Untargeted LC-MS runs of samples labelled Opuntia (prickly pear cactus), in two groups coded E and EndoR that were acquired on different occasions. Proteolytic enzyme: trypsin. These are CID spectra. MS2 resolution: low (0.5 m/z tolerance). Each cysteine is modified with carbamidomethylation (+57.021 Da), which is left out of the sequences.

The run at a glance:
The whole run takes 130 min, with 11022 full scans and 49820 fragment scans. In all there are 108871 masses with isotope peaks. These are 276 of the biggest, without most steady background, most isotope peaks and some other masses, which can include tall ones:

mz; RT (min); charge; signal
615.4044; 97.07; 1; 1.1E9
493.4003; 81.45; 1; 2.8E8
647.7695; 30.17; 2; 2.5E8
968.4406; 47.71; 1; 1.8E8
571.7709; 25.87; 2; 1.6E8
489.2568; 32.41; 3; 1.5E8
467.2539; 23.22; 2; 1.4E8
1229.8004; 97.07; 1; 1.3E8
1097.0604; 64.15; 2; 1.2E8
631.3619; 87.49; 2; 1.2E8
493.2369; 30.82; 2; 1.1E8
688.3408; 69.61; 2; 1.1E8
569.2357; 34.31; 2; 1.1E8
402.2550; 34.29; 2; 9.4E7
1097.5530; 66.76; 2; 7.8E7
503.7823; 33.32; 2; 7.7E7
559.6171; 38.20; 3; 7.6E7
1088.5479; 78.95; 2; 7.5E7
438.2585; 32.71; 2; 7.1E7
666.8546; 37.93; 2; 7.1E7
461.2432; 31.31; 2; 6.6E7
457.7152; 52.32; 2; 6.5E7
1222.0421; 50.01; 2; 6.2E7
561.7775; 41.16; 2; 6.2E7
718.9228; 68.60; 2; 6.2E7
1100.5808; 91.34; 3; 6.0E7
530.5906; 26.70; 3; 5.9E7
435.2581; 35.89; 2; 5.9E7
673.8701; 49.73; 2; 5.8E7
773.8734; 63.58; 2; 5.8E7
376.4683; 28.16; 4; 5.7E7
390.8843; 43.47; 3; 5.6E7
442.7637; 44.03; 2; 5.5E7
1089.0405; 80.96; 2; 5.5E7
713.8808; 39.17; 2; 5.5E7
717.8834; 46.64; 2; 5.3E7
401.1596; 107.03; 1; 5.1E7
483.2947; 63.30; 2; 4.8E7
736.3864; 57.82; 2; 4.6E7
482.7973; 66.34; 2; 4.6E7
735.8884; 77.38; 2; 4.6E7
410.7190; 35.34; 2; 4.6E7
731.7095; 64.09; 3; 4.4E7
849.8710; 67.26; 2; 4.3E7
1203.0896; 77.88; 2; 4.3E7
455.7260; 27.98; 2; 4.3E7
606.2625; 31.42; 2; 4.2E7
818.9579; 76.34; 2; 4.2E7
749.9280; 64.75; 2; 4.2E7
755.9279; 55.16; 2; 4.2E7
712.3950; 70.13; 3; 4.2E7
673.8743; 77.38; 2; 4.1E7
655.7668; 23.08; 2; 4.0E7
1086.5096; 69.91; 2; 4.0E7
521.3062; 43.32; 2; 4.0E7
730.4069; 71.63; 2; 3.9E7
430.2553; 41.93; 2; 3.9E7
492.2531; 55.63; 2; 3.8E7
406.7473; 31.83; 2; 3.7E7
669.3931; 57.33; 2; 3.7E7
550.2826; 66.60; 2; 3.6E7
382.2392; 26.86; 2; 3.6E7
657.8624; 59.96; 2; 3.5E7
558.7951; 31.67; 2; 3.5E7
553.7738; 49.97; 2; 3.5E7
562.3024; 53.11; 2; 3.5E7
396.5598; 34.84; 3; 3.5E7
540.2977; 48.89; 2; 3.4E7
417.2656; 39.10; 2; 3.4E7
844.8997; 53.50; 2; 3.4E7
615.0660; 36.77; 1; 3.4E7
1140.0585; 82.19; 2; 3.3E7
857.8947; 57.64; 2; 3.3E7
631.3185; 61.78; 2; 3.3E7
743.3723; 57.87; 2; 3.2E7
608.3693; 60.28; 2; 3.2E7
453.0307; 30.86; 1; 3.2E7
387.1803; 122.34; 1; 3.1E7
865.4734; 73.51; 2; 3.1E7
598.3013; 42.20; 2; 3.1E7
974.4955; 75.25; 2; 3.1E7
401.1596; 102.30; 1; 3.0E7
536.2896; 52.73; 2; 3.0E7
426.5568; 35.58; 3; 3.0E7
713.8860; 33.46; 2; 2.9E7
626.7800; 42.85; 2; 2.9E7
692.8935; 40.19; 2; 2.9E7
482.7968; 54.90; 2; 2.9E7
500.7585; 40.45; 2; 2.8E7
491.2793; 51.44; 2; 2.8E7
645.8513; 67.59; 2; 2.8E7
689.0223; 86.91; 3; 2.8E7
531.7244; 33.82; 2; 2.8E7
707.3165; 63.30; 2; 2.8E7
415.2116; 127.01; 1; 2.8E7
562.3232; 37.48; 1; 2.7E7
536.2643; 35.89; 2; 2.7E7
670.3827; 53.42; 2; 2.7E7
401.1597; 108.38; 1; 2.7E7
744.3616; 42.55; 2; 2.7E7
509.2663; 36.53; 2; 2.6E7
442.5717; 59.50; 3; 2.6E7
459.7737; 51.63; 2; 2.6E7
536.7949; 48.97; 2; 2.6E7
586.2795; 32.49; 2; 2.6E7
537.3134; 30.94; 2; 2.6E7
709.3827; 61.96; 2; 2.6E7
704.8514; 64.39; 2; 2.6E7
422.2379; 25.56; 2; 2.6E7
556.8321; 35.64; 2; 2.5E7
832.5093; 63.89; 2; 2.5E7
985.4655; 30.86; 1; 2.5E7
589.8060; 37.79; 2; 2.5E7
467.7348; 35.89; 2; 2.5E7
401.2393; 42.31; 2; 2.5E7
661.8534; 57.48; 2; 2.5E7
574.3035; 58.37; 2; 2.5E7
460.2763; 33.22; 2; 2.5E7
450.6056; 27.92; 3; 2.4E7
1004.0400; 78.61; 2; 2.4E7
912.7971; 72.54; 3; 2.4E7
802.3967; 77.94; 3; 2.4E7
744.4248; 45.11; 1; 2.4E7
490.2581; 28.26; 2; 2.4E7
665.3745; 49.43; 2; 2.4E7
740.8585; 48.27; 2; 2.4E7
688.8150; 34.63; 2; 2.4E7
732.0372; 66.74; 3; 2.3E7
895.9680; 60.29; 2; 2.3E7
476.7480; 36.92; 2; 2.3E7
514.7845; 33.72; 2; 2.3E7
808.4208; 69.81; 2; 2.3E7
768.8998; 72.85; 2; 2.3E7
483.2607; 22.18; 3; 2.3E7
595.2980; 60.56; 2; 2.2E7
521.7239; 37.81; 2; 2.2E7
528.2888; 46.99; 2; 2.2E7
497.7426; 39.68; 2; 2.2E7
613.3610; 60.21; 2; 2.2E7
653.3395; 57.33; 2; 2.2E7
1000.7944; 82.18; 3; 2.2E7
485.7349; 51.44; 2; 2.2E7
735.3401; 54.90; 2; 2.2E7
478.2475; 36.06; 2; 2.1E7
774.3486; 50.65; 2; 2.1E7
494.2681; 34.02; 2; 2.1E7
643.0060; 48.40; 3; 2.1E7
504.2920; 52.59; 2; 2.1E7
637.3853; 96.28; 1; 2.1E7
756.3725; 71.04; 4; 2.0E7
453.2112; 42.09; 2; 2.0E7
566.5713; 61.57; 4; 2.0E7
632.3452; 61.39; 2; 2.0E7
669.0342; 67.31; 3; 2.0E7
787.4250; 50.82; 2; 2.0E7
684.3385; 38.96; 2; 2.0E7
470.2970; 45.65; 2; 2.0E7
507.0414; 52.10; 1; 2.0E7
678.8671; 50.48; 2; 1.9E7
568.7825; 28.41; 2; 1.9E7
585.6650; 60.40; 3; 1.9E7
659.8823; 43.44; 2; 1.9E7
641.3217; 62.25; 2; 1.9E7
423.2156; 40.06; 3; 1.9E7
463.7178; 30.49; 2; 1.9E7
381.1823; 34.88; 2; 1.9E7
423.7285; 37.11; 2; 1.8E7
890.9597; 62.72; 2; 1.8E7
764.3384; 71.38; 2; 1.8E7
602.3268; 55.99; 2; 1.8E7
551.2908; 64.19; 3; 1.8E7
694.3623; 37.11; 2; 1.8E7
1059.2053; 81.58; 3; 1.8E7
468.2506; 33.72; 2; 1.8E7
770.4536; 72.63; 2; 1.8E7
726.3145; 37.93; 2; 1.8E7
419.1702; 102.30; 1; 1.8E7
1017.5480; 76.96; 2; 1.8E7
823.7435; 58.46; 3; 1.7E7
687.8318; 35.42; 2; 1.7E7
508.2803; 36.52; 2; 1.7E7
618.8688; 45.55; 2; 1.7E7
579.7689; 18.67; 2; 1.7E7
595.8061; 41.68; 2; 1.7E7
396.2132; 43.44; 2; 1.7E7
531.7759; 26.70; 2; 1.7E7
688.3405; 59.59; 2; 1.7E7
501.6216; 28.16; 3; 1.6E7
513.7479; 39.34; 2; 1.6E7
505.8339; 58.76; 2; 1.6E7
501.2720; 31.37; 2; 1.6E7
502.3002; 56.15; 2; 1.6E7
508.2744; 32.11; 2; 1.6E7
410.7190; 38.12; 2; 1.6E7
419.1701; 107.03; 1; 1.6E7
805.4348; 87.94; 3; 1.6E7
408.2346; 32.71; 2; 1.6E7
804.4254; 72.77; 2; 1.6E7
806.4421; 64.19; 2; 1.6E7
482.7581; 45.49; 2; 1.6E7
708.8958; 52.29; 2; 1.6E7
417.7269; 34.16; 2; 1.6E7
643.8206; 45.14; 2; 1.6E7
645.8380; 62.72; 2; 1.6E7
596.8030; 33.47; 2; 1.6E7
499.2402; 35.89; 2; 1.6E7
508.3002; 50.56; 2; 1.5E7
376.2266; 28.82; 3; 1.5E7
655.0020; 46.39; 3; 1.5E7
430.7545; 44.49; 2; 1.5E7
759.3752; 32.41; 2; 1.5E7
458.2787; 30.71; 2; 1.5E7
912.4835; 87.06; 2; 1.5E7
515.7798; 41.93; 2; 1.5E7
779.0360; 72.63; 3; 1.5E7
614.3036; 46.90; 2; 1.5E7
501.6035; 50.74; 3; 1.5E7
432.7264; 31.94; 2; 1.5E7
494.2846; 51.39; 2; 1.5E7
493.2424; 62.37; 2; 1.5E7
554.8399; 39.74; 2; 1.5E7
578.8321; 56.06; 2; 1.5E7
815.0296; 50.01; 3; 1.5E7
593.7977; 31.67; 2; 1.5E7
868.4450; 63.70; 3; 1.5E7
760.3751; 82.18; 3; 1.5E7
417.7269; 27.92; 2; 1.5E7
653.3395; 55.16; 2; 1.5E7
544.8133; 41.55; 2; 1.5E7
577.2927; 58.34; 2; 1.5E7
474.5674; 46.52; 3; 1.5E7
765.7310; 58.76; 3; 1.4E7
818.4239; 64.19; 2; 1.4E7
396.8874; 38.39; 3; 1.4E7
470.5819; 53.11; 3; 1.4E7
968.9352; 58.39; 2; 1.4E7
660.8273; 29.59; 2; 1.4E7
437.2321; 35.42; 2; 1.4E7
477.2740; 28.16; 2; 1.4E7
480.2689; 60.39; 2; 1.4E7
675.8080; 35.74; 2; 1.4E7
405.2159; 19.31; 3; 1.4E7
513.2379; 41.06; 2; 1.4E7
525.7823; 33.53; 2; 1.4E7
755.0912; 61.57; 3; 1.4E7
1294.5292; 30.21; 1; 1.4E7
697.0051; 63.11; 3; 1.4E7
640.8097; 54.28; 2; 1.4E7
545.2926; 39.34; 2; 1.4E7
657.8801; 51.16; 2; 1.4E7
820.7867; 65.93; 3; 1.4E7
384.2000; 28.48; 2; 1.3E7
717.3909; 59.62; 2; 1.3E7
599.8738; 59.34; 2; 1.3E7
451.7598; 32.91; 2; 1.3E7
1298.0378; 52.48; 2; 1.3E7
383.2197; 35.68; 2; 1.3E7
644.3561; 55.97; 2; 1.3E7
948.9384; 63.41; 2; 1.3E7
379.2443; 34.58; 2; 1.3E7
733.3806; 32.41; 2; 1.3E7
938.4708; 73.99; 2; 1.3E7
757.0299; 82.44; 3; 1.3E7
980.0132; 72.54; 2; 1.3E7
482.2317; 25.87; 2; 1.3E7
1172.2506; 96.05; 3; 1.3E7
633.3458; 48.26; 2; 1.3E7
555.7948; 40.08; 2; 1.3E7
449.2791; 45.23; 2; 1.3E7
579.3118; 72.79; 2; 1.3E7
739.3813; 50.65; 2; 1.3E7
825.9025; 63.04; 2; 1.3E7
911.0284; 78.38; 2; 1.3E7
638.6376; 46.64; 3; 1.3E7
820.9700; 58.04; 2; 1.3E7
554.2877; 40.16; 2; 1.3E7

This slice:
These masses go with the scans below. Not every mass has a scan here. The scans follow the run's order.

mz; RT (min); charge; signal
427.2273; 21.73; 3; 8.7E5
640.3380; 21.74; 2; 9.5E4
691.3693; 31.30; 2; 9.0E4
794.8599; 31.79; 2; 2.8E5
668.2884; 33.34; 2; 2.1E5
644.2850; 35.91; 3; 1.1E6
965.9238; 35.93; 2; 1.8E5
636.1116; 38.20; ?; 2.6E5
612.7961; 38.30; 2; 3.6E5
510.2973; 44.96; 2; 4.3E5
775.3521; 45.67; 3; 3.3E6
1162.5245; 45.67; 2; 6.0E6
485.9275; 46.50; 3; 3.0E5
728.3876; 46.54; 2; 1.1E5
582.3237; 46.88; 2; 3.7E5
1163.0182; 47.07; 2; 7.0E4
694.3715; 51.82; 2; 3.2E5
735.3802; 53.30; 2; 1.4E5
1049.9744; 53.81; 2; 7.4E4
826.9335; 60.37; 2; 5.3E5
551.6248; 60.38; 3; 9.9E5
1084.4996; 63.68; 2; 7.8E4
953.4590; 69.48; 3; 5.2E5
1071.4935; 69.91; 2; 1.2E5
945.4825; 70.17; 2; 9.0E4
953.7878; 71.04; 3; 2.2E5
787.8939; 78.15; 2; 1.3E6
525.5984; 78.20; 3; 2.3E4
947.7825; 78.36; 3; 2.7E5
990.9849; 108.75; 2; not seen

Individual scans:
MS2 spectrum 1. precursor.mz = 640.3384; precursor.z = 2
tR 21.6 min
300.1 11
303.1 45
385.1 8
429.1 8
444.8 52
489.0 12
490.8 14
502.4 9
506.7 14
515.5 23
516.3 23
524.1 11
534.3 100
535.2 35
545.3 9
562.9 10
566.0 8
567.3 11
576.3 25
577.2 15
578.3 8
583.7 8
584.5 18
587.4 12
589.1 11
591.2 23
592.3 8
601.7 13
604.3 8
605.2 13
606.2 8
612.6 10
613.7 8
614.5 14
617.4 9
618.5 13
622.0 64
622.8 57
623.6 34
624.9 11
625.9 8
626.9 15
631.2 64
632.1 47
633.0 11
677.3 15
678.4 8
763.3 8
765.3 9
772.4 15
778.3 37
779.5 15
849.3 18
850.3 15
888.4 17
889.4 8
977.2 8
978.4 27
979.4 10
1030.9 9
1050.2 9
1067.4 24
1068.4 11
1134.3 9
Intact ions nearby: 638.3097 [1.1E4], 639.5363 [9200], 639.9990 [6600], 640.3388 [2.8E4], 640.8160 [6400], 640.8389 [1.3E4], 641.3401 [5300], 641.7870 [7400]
Ions assigned:
303.1,y2 +RK
576.3,y5 +SAD
677.3,y6 +T
778.3,y7 +T
849.3,y8 +A
490.8,y9++ +M
1067.4,y10 +S
534.3,y10++
583.7,y11++ +V
300.1,b3 +LVS
977.2,b10
631.2,precursor-H2O++
678.4,y6 13C
779.5,y7 13C
1068.4,y10 13C
Top hit: LVSMATTSADRK
ID confidence: almost certain, 99%

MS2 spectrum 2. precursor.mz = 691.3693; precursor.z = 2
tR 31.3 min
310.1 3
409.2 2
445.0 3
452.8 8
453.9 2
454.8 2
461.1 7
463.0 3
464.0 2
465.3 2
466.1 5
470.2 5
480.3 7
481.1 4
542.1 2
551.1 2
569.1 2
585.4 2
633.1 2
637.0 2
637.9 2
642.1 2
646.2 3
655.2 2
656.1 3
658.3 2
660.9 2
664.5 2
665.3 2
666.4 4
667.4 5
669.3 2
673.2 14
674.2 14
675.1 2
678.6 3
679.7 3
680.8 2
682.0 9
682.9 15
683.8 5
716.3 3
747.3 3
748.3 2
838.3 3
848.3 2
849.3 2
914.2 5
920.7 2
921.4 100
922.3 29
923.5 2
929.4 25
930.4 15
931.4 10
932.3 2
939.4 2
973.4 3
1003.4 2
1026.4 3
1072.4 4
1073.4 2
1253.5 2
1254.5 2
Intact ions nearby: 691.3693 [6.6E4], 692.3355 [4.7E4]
Ions assigned:
310.1,y2 +YK
409.2,y3 +V
480.3,y4 +A
666.4,y6 +VS
838.3,y8 +GD
939.4,y9 +T
470.2,y9++
1026.4,y10 +S
1253.5,y13 +GGL
716.3,b8
973.4,b11 +VSA
1072.4,b12 +V
921.4,y9-H2O
682.0,precursor-H2O++
922.3,y9-H2O 13C
1073.4,b12 13C
1254.5,y13 13C
Top hit: KGGLSTGDVSAVYK
ID confidence: almost certain, 99%

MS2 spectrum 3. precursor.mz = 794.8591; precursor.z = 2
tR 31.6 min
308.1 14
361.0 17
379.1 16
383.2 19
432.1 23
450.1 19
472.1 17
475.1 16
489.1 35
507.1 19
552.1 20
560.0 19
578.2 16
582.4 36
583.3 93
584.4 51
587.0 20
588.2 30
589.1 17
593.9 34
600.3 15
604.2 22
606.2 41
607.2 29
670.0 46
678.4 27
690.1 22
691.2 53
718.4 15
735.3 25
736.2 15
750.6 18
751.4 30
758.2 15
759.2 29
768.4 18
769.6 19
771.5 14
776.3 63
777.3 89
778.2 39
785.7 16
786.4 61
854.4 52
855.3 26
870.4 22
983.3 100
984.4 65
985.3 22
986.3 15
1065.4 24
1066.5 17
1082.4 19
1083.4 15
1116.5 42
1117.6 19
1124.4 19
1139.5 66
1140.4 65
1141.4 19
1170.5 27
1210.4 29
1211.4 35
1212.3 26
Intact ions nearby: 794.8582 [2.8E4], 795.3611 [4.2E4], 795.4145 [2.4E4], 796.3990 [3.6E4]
Ions assigned:
475.1,y4
604.2,y5 +E
691.2,y6 +S
854.4,y7 +Y
983.3,y8 +E
1082.4,y9 +V
1139.5,y10 +G
1210.4,y11 +A
670.0,y13++ +GA
751.4,y14++ +Y
308.1,b3 +SYG
379.1,b4 +A
450.1,b5 +A
507.1,b6 +G
606.2,b7 +V
735.3,b8 +E
1065.4,y9-NH3
361.0,b4-H2O
432.1,b5-H2O
489.1,b6-H2O
588.2,b7-H2O
785.7,precursor-H2O++
736.2,b8 13C
855.3,y7 13C
984.4,y8 13C
1066.5,y9-NH3 13C
1083.4,y9 13C
Top hit: SYGAAGVEYSEQAEK
ID confidence: almost certain, 99%

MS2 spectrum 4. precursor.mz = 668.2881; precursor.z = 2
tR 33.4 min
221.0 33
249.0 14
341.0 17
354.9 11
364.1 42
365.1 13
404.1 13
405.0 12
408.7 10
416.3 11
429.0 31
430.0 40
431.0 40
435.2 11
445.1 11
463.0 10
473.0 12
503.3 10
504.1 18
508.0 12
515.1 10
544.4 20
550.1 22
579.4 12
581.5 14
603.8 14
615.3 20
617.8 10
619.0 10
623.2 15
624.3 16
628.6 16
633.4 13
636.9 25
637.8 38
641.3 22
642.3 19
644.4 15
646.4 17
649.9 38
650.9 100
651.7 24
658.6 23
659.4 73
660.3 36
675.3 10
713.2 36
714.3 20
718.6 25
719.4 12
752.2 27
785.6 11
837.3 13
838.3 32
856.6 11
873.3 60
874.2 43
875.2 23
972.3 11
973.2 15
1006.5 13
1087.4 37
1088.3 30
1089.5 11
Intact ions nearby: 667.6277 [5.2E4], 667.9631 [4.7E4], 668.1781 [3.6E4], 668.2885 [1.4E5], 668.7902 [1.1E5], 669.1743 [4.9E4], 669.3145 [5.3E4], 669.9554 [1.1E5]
Ions assigned:
550.1,y4
713.2,y5 +Y
873.3,y6 +C
972.3,y7 +V
1087.4,y8 +D
617.8,y9++ +F
249.0,b2 +TF
364.1,b3 +D
463.0,b4 +V
623.2,b5 +C
404.1,y3-H2O
445.1,b4-H2O
221.0,a2
435.2,a4
659.4,precursor-H2O++
365.1,b3 13C
714.3,y5 13C
874.2,y6 13C
1088.3,y8 13C
Top hit: TFDVCYQQM[Oxidation]K
ID confidence: almost certain, 99%

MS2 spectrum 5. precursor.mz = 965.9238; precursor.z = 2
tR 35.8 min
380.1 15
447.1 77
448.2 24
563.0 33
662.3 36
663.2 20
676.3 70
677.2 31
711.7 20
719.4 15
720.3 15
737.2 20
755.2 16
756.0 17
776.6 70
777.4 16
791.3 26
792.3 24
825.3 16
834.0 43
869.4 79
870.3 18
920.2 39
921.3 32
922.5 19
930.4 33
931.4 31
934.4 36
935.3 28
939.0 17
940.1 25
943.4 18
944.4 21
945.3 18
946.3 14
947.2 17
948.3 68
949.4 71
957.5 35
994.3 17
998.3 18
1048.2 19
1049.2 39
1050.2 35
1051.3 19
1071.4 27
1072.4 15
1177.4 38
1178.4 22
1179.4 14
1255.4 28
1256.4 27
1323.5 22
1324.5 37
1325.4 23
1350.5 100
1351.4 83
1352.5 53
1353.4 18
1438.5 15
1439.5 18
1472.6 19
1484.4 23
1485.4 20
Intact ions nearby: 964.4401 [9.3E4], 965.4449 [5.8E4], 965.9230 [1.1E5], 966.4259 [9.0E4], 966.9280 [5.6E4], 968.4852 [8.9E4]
Ions assigned:
447.1,y4
676.3,y6 +ND
791.3,y7 +N[Deamidated]
920.2,y8 +E
1049.2,y9 +E
1177.4,y10 +K
1324.5,y11 +F
1438.5,y12 +N
776.6,y13++ +L
834.0,y14++ +D
380.1,b3 +TYD
1255.4,b10
1484.4,b12 +ND
737.2,b6-NH3
994.3,b8-NH3
448.2,y4 13C
677.2,y6 13C
1178.4,y10 13C
1256.4,b10 13C
1325.4,y11 13C
1485.4,b12 13C
Top hit: TYDLNFKEEN[Deamidated]NDGSQR
ID confidence: highly likely, 95%

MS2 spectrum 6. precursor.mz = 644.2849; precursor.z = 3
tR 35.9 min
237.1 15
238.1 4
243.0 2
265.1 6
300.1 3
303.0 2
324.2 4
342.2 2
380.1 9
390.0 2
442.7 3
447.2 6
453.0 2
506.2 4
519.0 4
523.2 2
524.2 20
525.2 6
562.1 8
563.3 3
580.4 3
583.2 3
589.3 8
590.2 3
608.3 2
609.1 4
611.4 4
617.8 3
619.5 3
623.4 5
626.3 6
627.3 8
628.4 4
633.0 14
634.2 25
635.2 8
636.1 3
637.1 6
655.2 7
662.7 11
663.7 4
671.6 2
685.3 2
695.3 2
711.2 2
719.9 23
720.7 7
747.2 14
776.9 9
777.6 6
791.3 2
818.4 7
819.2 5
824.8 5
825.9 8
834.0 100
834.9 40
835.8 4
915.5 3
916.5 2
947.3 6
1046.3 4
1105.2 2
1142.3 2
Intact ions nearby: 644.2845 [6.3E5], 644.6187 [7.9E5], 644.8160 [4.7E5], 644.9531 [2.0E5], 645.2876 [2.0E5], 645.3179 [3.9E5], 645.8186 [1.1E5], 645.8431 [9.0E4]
Same neutral mass as scan 5, in a different charge state and at about the same time. Recurring here: scan 5's b3, y4, y7 and y14++.
Ions assigned:
303.0,y2 +QR
390.0,y3 +S
447.2,y4 +G
791.3,y7 +N[Deamidated]ND
662.7,y11++
719.9,y12++ +N
834.0,y14++ +DL
915.5,y15++ +Y
265.1,b2 +TY
380.1,b3 +D
506.2,b8++
685.3,b11++ +EN[Deamidated]N
237.1,a2
589.3,y10++ or b5-H2O
Top hit: TYDLNFKEEN[Deamidated]NDGSQR
ID confidence: more likely than not, 75%
Lower-ranked matches: TYDLNFKEENN[Deamidated]DGSQR [less likely, 25%]
The doubt is over which residue is modified.

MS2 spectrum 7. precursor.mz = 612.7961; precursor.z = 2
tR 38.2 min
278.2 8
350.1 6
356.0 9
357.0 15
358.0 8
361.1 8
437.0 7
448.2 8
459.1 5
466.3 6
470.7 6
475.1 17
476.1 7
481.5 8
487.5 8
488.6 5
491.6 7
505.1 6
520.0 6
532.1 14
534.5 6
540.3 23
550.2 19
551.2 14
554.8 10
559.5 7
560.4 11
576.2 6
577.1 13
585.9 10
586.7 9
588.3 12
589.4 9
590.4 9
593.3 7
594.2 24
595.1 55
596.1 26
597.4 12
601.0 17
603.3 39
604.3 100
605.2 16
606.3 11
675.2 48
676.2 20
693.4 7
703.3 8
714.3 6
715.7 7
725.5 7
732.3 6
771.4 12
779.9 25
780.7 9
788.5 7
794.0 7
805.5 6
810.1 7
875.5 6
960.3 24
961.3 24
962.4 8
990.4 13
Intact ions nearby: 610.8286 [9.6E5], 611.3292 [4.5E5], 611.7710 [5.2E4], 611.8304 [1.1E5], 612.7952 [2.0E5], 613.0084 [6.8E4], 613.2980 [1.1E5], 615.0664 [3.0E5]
Ions assigned:
361.1,y3 +DAR
475.1,y4 +N
588.3,y5 +L
675.2,y6 +S
875.5,y8 +SL
990.4,y9 +D
350.1,b3 +AYD
437.0,b4 +S
550.2,b5 +L
532.1,b5-H2O
732.3,b7-H2O
961.3,b9-H2O
476.1,y4 13C
676.2,y6 13C
Top hit: AYDSLSLNDAR
ID confidence: almost certain, 99%

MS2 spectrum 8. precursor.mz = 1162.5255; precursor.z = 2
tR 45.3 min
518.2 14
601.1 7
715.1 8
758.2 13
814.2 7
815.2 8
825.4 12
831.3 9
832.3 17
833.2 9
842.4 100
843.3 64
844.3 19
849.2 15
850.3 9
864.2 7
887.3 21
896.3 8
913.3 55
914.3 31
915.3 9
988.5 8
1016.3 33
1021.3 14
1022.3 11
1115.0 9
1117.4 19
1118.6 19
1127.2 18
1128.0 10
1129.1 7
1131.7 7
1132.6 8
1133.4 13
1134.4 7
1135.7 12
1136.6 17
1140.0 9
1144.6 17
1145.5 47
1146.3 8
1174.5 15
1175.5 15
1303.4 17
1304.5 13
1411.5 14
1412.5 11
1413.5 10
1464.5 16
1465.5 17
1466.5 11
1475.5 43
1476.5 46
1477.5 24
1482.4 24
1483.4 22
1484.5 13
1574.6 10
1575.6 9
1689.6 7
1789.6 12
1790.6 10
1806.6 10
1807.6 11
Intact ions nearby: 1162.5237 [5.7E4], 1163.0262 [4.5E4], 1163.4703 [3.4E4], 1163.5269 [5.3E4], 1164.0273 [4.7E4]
Ions assigned:
518.2,y4
842.4,y7 +PNI
913.3,y8 +A
1117.4,y10 +GF
1174.5,y11 +G
1303.4,y12 +E
1475.5,y14 +GD
1574.6,y15 +V
988.5,y19++
849.2,b8
1021.3,b10 +GD
1411.5,b14
1482.4,b15 +A
1806.6,b18 +PNI
896.3,y8-NH3
831.3,b8-H2O
832.3,b8-NH3
1133.4,b11-NH3
1464.5,b15-H2O
1465.5,b15-NH3
1789.6,b18-NH3 or y17
833.2,b8-NH3 13C
843.3,y7 13C
850.3,b8 13C
914.3,y8 13C
1022.3,b10 13C
1134.4,b11-NH3 13C
1304.5,y12 13C
1412.5,b14 13C
1466.5,b15-NH3 13C
1476.5,y14 13C
1483.4,b15 13C
1575.6,y15 13C
1807.6,b18 13C
Top hit: YGQDATNVGDEGGFAPNIQENK
ID confidence: highly likely, 90%

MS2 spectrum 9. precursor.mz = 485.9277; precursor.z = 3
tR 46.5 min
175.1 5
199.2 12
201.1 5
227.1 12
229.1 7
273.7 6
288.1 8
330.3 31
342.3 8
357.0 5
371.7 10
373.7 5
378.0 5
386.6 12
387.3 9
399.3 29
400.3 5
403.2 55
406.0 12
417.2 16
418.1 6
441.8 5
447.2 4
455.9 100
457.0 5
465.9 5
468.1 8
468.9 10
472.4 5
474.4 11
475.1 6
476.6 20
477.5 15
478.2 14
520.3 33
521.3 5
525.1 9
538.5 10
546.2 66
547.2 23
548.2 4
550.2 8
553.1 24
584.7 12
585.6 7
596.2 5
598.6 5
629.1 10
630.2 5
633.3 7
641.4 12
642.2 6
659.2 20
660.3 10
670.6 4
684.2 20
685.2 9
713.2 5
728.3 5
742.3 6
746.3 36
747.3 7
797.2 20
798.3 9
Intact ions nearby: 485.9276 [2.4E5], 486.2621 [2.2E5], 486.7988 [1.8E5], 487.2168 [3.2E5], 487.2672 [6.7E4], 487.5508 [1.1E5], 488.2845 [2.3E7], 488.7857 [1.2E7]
Ions assigned:
175.1,y1 +R
288.1,y2 +I
417.2,y3 +E
546.2,y4 +E
659.2,y5 +L
330.3,y5++
386.6,y6++ +L
684.2,b6
797.2,b7 +L
399.3,b7++
455.9,b8++ +L
520.3,b9++ +E
584.7,b10++ +E
641.4,b11++ or y5-H2O
547.2,y4 13C
660.3,y5 13C
685.2,b6 13C
798.3,b7 13C
Top hit: KVDDPELLEEIR
ID confidence: almost certain, 99%

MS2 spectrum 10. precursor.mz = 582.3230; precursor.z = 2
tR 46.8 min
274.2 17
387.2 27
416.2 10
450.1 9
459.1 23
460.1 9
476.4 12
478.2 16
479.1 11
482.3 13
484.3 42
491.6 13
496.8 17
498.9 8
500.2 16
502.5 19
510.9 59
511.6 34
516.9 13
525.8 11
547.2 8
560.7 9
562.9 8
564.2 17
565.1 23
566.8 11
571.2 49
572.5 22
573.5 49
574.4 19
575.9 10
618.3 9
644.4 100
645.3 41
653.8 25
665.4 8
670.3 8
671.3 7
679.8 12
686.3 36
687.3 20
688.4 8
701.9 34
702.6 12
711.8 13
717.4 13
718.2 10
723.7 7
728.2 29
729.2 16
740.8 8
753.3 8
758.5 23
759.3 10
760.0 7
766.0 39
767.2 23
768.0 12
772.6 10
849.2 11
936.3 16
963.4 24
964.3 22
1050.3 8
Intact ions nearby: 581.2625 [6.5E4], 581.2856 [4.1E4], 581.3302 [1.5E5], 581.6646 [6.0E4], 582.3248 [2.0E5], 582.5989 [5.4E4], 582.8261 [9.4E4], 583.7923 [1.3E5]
Ions assigned:
274.2,y2 +VR
387.2,y3 +I
500.2,y4 +L
571.2,y5 +A
686.3,y6 +D
849.2,y7 +Y
963.4,y8 +N
1050.3,y9 +S
525.8,y9++
478.2,b4
759.3,b7-H2O
450.1,a4
482.3,y4-H2O or y8++
573.5,precursor-H2O++
687.3,y6 13C
Top hit: ISNYDALIVR
ID confidence: almost certain, 99%

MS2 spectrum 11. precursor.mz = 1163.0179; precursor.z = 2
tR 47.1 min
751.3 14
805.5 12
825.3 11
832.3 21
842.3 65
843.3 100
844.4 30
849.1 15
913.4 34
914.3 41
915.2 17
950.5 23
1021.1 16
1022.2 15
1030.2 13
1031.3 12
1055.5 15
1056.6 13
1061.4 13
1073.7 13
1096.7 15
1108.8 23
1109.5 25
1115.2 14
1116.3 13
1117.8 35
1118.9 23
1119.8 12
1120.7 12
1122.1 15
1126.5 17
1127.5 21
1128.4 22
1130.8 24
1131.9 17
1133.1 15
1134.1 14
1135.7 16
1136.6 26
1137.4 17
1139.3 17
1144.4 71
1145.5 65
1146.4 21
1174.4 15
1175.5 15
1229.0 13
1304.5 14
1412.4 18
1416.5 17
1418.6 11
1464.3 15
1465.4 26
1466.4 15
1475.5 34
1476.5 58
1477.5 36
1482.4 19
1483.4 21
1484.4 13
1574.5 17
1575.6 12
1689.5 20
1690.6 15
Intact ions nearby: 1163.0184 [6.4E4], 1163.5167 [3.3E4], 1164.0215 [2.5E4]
Ions assigned:
843.3,y7
914.3,y8 +A
1061.4,y9 +F
1304.5,y12 +EGG
1476.5,y14 +GD
1689.5,y16 +NV
849.1,b8
1482.4,b15
825.3,y7-H2O
832.3,b8-NH3
1465.4,b15-NH3
844.4,y7 13C
915.2,y8 13C
1466.4,b15-NH3 13C
1477.5,y14 13C
1483.4,b15 13C
1690.6,y16 13C
Top hit: YGQDATNVGDEGGFAPN[Deamidated]IQENK
ID confidence: less likely, 35%
Lower-ranked matches: YGQDATNVGDEGGFAPNIQEN[Deamidated]K [less likely, 30%]; YGQDATNVGDEGGFAPNIQ[Deamidated]ENK [less likely, 15%]; other [less likely, 20%]
The doubt is over which residue is modified.

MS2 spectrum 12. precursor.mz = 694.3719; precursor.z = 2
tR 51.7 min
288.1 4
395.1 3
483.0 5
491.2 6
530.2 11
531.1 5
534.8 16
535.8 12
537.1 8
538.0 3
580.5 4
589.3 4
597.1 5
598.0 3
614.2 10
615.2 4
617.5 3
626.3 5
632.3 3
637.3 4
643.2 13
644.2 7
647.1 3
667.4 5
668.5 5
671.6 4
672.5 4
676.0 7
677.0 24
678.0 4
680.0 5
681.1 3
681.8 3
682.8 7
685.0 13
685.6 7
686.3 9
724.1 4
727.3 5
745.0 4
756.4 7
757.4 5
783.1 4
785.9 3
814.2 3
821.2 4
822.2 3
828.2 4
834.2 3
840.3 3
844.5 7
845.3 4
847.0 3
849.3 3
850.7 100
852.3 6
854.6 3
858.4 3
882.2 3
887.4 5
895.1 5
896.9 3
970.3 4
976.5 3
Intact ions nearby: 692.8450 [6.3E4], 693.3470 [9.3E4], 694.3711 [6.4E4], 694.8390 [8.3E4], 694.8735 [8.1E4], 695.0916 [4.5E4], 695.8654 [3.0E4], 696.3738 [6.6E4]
Ions assigned:
288.1,y2 +IR
530.2,y4 +NQ
643.2,y5 +L
756.4,y6 +I
887.4,y7 +M
632.3,b6
858.4,b8 +IL
626.3,y5-NH3
614.2,b6-H2O
727.3,b7-H2O
840.3,b8-H2O
685.0,precursor-H2O++
686.3,precursor-NH3++
Top hit: EVGSQMILNQIR
ID confidence: highly likely, 90%

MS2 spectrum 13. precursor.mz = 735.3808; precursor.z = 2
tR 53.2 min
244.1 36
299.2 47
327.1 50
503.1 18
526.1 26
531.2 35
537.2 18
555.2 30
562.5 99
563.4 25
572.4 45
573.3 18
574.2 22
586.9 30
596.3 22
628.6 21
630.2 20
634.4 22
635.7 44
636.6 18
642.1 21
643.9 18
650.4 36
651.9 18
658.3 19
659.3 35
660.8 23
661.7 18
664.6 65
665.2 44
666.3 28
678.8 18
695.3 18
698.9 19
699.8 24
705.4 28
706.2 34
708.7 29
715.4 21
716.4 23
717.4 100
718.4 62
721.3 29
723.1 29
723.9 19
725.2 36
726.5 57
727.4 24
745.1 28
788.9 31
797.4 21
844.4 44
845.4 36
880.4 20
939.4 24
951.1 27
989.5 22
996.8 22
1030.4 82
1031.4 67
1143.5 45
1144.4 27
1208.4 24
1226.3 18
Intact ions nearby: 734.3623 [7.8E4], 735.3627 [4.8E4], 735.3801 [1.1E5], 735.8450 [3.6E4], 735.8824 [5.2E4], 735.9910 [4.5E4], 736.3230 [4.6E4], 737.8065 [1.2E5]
Ions assigned:
244.1,y2 +PK
531.2,y5 +STV
630.2,y6 +V
844.4,y8 +VD
1030.4,y10 +GE
1143.5,y11 +I
572.4,y11++
327.1,b2 +YY
725.2,b6
939.4,b8 +DV
299.2,a2
726.5,precursor-H2O++
1031.4,y10 13C
1144.4,y11 13C
Top hit: YYIGEVDVSTVPK
ID confidence: almost certain, 99%

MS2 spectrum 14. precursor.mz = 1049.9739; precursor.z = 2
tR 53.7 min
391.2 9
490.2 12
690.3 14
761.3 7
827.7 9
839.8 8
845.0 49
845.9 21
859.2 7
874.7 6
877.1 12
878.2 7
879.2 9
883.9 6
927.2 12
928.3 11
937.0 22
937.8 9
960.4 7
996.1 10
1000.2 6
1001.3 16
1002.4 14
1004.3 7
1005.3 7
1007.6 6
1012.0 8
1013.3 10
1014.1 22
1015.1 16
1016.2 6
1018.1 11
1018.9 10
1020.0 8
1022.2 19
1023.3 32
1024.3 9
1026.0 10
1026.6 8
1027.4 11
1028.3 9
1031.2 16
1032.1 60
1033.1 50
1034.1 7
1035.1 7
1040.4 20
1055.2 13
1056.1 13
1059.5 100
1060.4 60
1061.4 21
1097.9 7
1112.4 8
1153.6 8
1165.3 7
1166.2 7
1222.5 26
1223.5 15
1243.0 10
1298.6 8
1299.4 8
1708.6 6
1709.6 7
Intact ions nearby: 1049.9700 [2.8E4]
Ions assigned:
391.2,y3 +ESR
490.2,y4 +V
690.3,y6 +SL
761.3,y7 +A
1059.5,y10 +PSN
1222.5,y11 +Y
937.0,y16++
877.1,b7
1040.4,b8 +Y
1708.6,b15
859.2,b7-H2O
1022.2,b8-H2O
878.2,b7 13C
1060.4,y10 13C
1223.5,y11 13C
1709.6,b15 13C
Top hit: IICMDDEYPSNASLVESR
ID confidence: highly likely, 90%

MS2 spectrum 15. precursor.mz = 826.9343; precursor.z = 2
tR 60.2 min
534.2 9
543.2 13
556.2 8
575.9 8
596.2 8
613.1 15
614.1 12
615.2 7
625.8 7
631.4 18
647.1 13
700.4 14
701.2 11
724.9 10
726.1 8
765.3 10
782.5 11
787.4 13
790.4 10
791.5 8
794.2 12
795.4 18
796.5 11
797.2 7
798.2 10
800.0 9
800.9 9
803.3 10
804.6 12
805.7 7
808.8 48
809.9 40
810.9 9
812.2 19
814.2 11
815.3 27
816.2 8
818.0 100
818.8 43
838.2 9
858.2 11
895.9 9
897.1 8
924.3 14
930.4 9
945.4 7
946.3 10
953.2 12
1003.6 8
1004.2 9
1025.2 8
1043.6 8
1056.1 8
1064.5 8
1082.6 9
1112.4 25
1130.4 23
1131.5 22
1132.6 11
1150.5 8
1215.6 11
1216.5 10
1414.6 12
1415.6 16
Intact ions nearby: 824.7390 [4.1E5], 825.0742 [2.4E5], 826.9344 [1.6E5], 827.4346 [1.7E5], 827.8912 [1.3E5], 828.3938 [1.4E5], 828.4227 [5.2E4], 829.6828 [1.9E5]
Ions assigned:
700.4,y6
815.3,y7 +D
930.4,y8 +D
1043.6,y9 +L
1130.4,y10 +S
1414.6,y13 +GNI
838.2,b8
953.2,b9 +D
1112.4,y10-H2O
818.0,precursor-H2O++
816.2,y7 13C
Top hit: HTGNISLDDVIEIAR
ID confidence: highly likely, 90%

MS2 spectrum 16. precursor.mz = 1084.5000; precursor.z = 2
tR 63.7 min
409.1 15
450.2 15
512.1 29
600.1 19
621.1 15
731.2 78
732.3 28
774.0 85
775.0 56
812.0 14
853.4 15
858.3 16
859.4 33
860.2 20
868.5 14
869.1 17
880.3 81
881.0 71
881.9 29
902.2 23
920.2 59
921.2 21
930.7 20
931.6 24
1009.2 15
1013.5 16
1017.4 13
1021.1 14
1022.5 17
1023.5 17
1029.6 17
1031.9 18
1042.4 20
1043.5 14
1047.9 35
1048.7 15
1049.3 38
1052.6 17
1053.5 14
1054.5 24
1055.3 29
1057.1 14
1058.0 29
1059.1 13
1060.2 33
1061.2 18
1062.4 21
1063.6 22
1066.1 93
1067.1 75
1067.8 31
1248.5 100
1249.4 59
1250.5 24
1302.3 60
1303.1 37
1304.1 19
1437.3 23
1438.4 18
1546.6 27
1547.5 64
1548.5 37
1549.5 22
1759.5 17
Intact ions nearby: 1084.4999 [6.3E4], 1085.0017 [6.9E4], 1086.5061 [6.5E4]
Ions assigned:
450.2,y4
731.2,y7 +PLA
859.4,y8 +Q
1022.5,y9 +Y
1248.5,y11 +PE
1547.5,y14 +PSD
880.3,y16++ +PD
409.1,b4
621.1,b6 +PD
920.2,b9 +PSD
1017.4,b10 +P
1437.3,b13 +EYQ
902.2,b9-H2O
732.3,y7 13C
860.2,y8 13C
921.2,b9 13C
1249.4,y11 13C
1438.4,b13 13C
1548.5,y14 13C
Top hit: SGYTPDPSDPEYQPLAAFGR
ID confidence: highly likely, 90%

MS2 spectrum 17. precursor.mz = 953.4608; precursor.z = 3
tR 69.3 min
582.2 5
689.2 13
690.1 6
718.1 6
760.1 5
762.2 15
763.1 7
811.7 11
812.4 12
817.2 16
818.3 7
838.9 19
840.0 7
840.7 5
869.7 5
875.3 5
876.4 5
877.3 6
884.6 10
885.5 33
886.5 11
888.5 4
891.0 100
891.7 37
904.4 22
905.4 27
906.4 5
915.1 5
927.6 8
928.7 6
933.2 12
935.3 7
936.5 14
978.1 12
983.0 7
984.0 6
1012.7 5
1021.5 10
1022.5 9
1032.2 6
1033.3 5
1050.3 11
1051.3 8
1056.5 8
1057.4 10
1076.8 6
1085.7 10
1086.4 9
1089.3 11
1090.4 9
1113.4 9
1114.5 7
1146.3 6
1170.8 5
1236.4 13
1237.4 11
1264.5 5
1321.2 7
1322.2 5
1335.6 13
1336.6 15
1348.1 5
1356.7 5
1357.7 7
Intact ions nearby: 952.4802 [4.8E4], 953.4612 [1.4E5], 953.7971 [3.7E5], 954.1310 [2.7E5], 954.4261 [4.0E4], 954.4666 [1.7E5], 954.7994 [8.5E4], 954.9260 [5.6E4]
Ions assigned:
689.2,y6
760.1,y7 +A
817.2,y8 +G
904.4,y9 +S
1089.3,y11 +GQ
1236.4,y12 +F
983.0,y18++
1056.5,y19++ +F
1113.4,y20++ +I
891.0,y24+++
1050.3,b9
762.2,b13++
811.7,b14++ +V
885.5,b15++ +F
978.1,b17++ +GQ
1021.5,b18++ +S
1085.7,b20++ +GA
1170.8,b22++ +GN
1321.2,b24++ +NW
1356.7,b25++ +A
1335.6,y24++ or y13
690.1,y6 13C
818.3,y8 13C
1051.3,b9 13C
1090.4,y11 13C
1237.4,y12 13C
Top hit: TSPYGQIFRPDNFVFGQSGAGNNWAK
ID confidence: almost certain, 99%

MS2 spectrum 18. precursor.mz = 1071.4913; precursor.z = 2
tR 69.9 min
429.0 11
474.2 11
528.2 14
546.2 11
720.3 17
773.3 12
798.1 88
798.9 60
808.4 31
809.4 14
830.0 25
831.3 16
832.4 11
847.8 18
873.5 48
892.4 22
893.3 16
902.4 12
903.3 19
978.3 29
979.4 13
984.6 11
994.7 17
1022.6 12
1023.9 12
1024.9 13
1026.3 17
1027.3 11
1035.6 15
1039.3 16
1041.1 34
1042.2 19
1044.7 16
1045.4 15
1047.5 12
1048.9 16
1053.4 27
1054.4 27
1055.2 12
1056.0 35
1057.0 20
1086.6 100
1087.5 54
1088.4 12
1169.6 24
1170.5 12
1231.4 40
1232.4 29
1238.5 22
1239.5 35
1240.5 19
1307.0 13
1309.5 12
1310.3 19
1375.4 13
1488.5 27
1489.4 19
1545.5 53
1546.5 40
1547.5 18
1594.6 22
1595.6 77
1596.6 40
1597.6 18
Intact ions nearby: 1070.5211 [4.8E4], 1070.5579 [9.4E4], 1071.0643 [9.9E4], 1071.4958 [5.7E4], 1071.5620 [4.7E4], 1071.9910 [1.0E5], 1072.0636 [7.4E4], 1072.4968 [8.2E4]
Ions assigned:
474.2,y3 +WLR
720.3,y5 +MD
892.4,y7 +GD
1231.4,y11
1488.5,y13 +PC
1545.5,y14 +G
773.3,y14++
830.0,y15++ +L
873.5,y16++ +S
978.3,y18++ +PI
1489.4,y13 13C
1546.5,y14 13C
Top hit: EGPISLGPCPGGQGDMDWLR
ID confidence: highly likely, 90%

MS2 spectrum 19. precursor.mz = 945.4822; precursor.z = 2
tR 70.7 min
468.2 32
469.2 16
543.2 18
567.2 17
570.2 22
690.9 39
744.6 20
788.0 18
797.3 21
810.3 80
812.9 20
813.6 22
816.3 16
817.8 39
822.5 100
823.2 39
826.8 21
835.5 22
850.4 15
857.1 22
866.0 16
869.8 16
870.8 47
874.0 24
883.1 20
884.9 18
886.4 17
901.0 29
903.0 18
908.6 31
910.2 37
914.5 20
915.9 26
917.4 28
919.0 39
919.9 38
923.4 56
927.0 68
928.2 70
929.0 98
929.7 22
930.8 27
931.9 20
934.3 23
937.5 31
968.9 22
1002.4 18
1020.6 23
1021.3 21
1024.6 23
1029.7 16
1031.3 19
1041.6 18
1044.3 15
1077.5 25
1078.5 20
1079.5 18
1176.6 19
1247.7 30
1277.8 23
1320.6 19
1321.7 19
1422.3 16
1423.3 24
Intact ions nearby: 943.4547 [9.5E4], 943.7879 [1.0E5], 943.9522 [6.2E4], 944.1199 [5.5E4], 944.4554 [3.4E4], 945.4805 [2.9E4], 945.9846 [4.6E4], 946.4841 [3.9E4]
Ions assigned:
468.2,y4
923.4,y9
1020.6,y10 +P
1077.5,y11 +G
1320.6,y13 +QD
822.5,y16++ +PLL
570.2,b5
1078.5,y11 13C
1321.7,y13 13C
Top hit: DMPLLQDGPPPGGFPPVR
ID confidence: more likely than not, 75%
Lower-ranked matches: other [less likely, 25%]

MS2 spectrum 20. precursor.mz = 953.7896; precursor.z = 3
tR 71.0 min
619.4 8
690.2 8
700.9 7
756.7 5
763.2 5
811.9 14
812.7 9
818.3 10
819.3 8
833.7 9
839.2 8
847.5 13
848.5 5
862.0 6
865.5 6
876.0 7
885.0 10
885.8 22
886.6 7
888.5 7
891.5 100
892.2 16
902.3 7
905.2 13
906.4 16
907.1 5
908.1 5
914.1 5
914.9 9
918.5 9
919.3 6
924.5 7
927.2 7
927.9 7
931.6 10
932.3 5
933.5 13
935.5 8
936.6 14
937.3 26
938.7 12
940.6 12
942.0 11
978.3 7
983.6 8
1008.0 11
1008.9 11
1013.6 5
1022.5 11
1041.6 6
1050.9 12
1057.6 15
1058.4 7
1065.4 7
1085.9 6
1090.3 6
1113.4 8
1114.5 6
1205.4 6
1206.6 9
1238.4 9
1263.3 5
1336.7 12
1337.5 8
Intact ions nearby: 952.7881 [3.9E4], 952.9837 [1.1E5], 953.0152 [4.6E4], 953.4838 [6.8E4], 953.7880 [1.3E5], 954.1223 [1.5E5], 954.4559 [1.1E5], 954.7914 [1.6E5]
Ions assigned:
690.2,y6
818.3,y8 +GA
619.4,y12++
1336.7,y13 +V
983.6,y18++
1206.6,y22++
891.5,y24+++ +PY
811.9,b14++
885.8,b15++ +F
1022.5,a9
Top hit: TSPYGQIFRPDNFVFGQSGAGNN[Deamidated]WAK
ID confidence: about even, 40%
Lower-ranked matches: TSPYGQIFRPDNFVFGQSGAGN[Deamidated]NWAK [about even, 40%]; other [less likely, 20%]
The doubt is over which residue is modified.

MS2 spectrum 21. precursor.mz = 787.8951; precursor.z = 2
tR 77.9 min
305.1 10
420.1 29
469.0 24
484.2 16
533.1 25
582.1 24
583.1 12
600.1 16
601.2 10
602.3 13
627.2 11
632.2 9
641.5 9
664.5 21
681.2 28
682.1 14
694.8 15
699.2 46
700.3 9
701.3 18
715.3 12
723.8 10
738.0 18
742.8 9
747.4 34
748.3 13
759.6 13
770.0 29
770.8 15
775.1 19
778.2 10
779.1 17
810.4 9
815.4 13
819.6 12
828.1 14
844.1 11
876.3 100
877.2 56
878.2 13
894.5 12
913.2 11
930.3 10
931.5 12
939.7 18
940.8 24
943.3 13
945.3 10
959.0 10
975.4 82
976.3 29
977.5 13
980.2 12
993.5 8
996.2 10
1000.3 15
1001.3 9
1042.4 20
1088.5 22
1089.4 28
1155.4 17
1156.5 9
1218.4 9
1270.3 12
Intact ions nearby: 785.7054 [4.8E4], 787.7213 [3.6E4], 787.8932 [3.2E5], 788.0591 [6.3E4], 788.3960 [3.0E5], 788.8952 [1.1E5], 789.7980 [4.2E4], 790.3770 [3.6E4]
Ions assigned:
305.1,y3 +SAK
420.1,y4 +D
533.1,y5 +L
632.2,y6 +V
747.4,y7 +D
876.3,y8 +E
975.4,y9 +V
1088.5,y10 +L
600.1,b5
699.2,b6 +V
943.3,b8 +ED
1042.4,b9 +V
1155.4,b10 +L
582.1,b5-H2O
681.2,b6-H2O
583.1,b5-H2O 13C
682.1,b6-H2O 13C
700.3,b6 13C
748.3,y7 13C
877.2,y8 13C
976.3,y9 13C
1156.5,b10 13C
Top hit: EDLELVEDVLDSAK
ID confidence: almost certain, 99%

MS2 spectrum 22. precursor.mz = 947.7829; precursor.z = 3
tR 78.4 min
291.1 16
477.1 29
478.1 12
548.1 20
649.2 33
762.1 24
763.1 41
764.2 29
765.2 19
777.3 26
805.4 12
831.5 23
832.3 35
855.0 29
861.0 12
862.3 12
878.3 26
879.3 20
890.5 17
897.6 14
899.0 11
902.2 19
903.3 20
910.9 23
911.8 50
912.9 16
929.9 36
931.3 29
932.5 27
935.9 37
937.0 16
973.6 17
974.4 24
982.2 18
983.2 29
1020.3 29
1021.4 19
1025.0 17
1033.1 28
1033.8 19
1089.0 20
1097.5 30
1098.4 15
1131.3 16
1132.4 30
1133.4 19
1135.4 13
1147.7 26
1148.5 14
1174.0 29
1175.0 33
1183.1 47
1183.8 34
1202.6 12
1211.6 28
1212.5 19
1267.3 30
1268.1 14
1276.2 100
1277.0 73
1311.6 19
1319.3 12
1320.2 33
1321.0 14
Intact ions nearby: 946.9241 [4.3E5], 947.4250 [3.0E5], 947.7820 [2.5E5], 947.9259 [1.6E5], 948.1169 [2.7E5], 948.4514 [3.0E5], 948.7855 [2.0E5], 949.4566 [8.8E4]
Ions assigned:
291.1,y3 +SGK
477.1,y5 +GE
548.1,y6 +A
649.2,y7 +T
777.3,y8 +Q
878.3,y9 +T
1020.3,y11 +AA
890.5,y18++
805.4,b15++
855.0,b16++ +V
911.8,b17++ +L
1033.1,b20++ +AAT
1147.7,b22++ +QT
1183.1,b23++ +A
1276.2,b25++ +GE
931.3,y10-H2O
973.6,b19-H2O++
1174.0,b23-H2O++
1202.6,b24-H2O++
1211.6,b24++ or y25-H2O++
478.1,y5 13C
1021.4,y11 13C
Top hit: TYHGN[Deamidated]GINFGDGFVEVLAATQTAGESGK
ID confidence: more likely than not, 65%
Lower-ranked matches: TYHGNGIN[Deamidated]FGDGFVEVLAATQTAGESGK [less likely, 10%]; other [less likely, 25%]
The doubt is over which residue is modified.

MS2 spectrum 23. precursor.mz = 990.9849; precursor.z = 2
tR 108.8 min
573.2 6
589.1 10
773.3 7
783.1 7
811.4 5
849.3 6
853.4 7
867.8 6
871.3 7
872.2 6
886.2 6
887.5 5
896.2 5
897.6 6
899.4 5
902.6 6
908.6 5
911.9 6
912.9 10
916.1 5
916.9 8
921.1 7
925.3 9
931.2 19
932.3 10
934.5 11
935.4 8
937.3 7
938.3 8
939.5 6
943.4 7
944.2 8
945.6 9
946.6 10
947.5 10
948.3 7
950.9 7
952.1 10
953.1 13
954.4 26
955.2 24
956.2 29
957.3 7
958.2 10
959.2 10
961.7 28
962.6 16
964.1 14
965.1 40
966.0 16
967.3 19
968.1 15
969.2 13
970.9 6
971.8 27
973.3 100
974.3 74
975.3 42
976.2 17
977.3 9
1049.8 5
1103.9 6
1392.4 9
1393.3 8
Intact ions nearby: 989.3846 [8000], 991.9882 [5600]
Ions assigned: -
Top hit: no reliable match

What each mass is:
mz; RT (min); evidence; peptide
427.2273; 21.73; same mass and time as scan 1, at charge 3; LVSMATTSADRK
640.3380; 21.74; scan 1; LVSMATTSADRK
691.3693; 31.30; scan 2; KGGLSTGDVSAVYK
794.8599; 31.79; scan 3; SYGAAGVEYSEQAEK
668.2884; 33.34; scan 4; TFDVCYQQM[Oxidation]K
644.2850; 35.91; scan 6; TYDLNFKEEN[Deamidated]NDGSQR (site uncertain)
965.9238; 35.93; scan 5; TYDLNFKEEN[Deamidated]NDGSQR
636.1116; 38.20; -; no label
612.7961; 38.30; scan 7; AYDSLSLNDAR
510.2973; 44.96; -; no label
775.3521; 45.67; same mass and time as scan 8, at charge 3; YGQDATNVGDEGGFAPNIQENK
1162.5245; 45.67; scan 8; YGQDATNVGDEGGFAPNIQENK
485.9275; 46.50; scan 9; KVDDPELLEEIR
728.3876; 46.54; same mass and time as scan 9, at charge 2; KVDDPELLEEIR
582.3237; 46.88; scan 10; ISNYDALIVR
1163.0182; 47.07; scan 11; YGQDATNVGDEGGFAPN[Deamidated]IQENK (only a guess)
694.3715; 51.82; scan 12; EVGSQMILNQIR
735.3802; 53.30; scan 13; YYIGEVDVSTVPK
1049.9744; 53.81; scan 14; IICMDDEYPSNASLVESR
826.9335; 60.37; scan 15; HTGNISLDDVIEIAR
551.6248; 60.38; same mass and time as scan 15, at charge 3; HTGNISLDDVIEIAR
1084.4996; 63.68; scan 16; SGYTPDPSDPEYQPLAAFGR
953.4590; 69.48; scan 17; TSPYGQIFRPDNFVFGQSGAGNNWAK
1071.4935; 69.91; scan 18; EGPISLGPCPGGQGDMDWLR
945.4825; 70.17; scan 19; DMPLLQDGPPPGGFPPVR (uncertain)
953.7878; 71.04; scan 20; TSPYGQIFRPDNFVFGQSGAGNN[Deamidated]WAK (only a guess)
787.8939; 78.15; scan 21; EDLELVEDVLDSAK
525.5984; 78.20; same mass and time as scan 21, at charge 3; EDLELVEDVLDSAK
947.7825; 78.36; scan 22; TYHGN[Deamidated]GINFGDGFVEVLAATQTAGESGK (uncertain)
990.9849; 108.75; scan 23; no label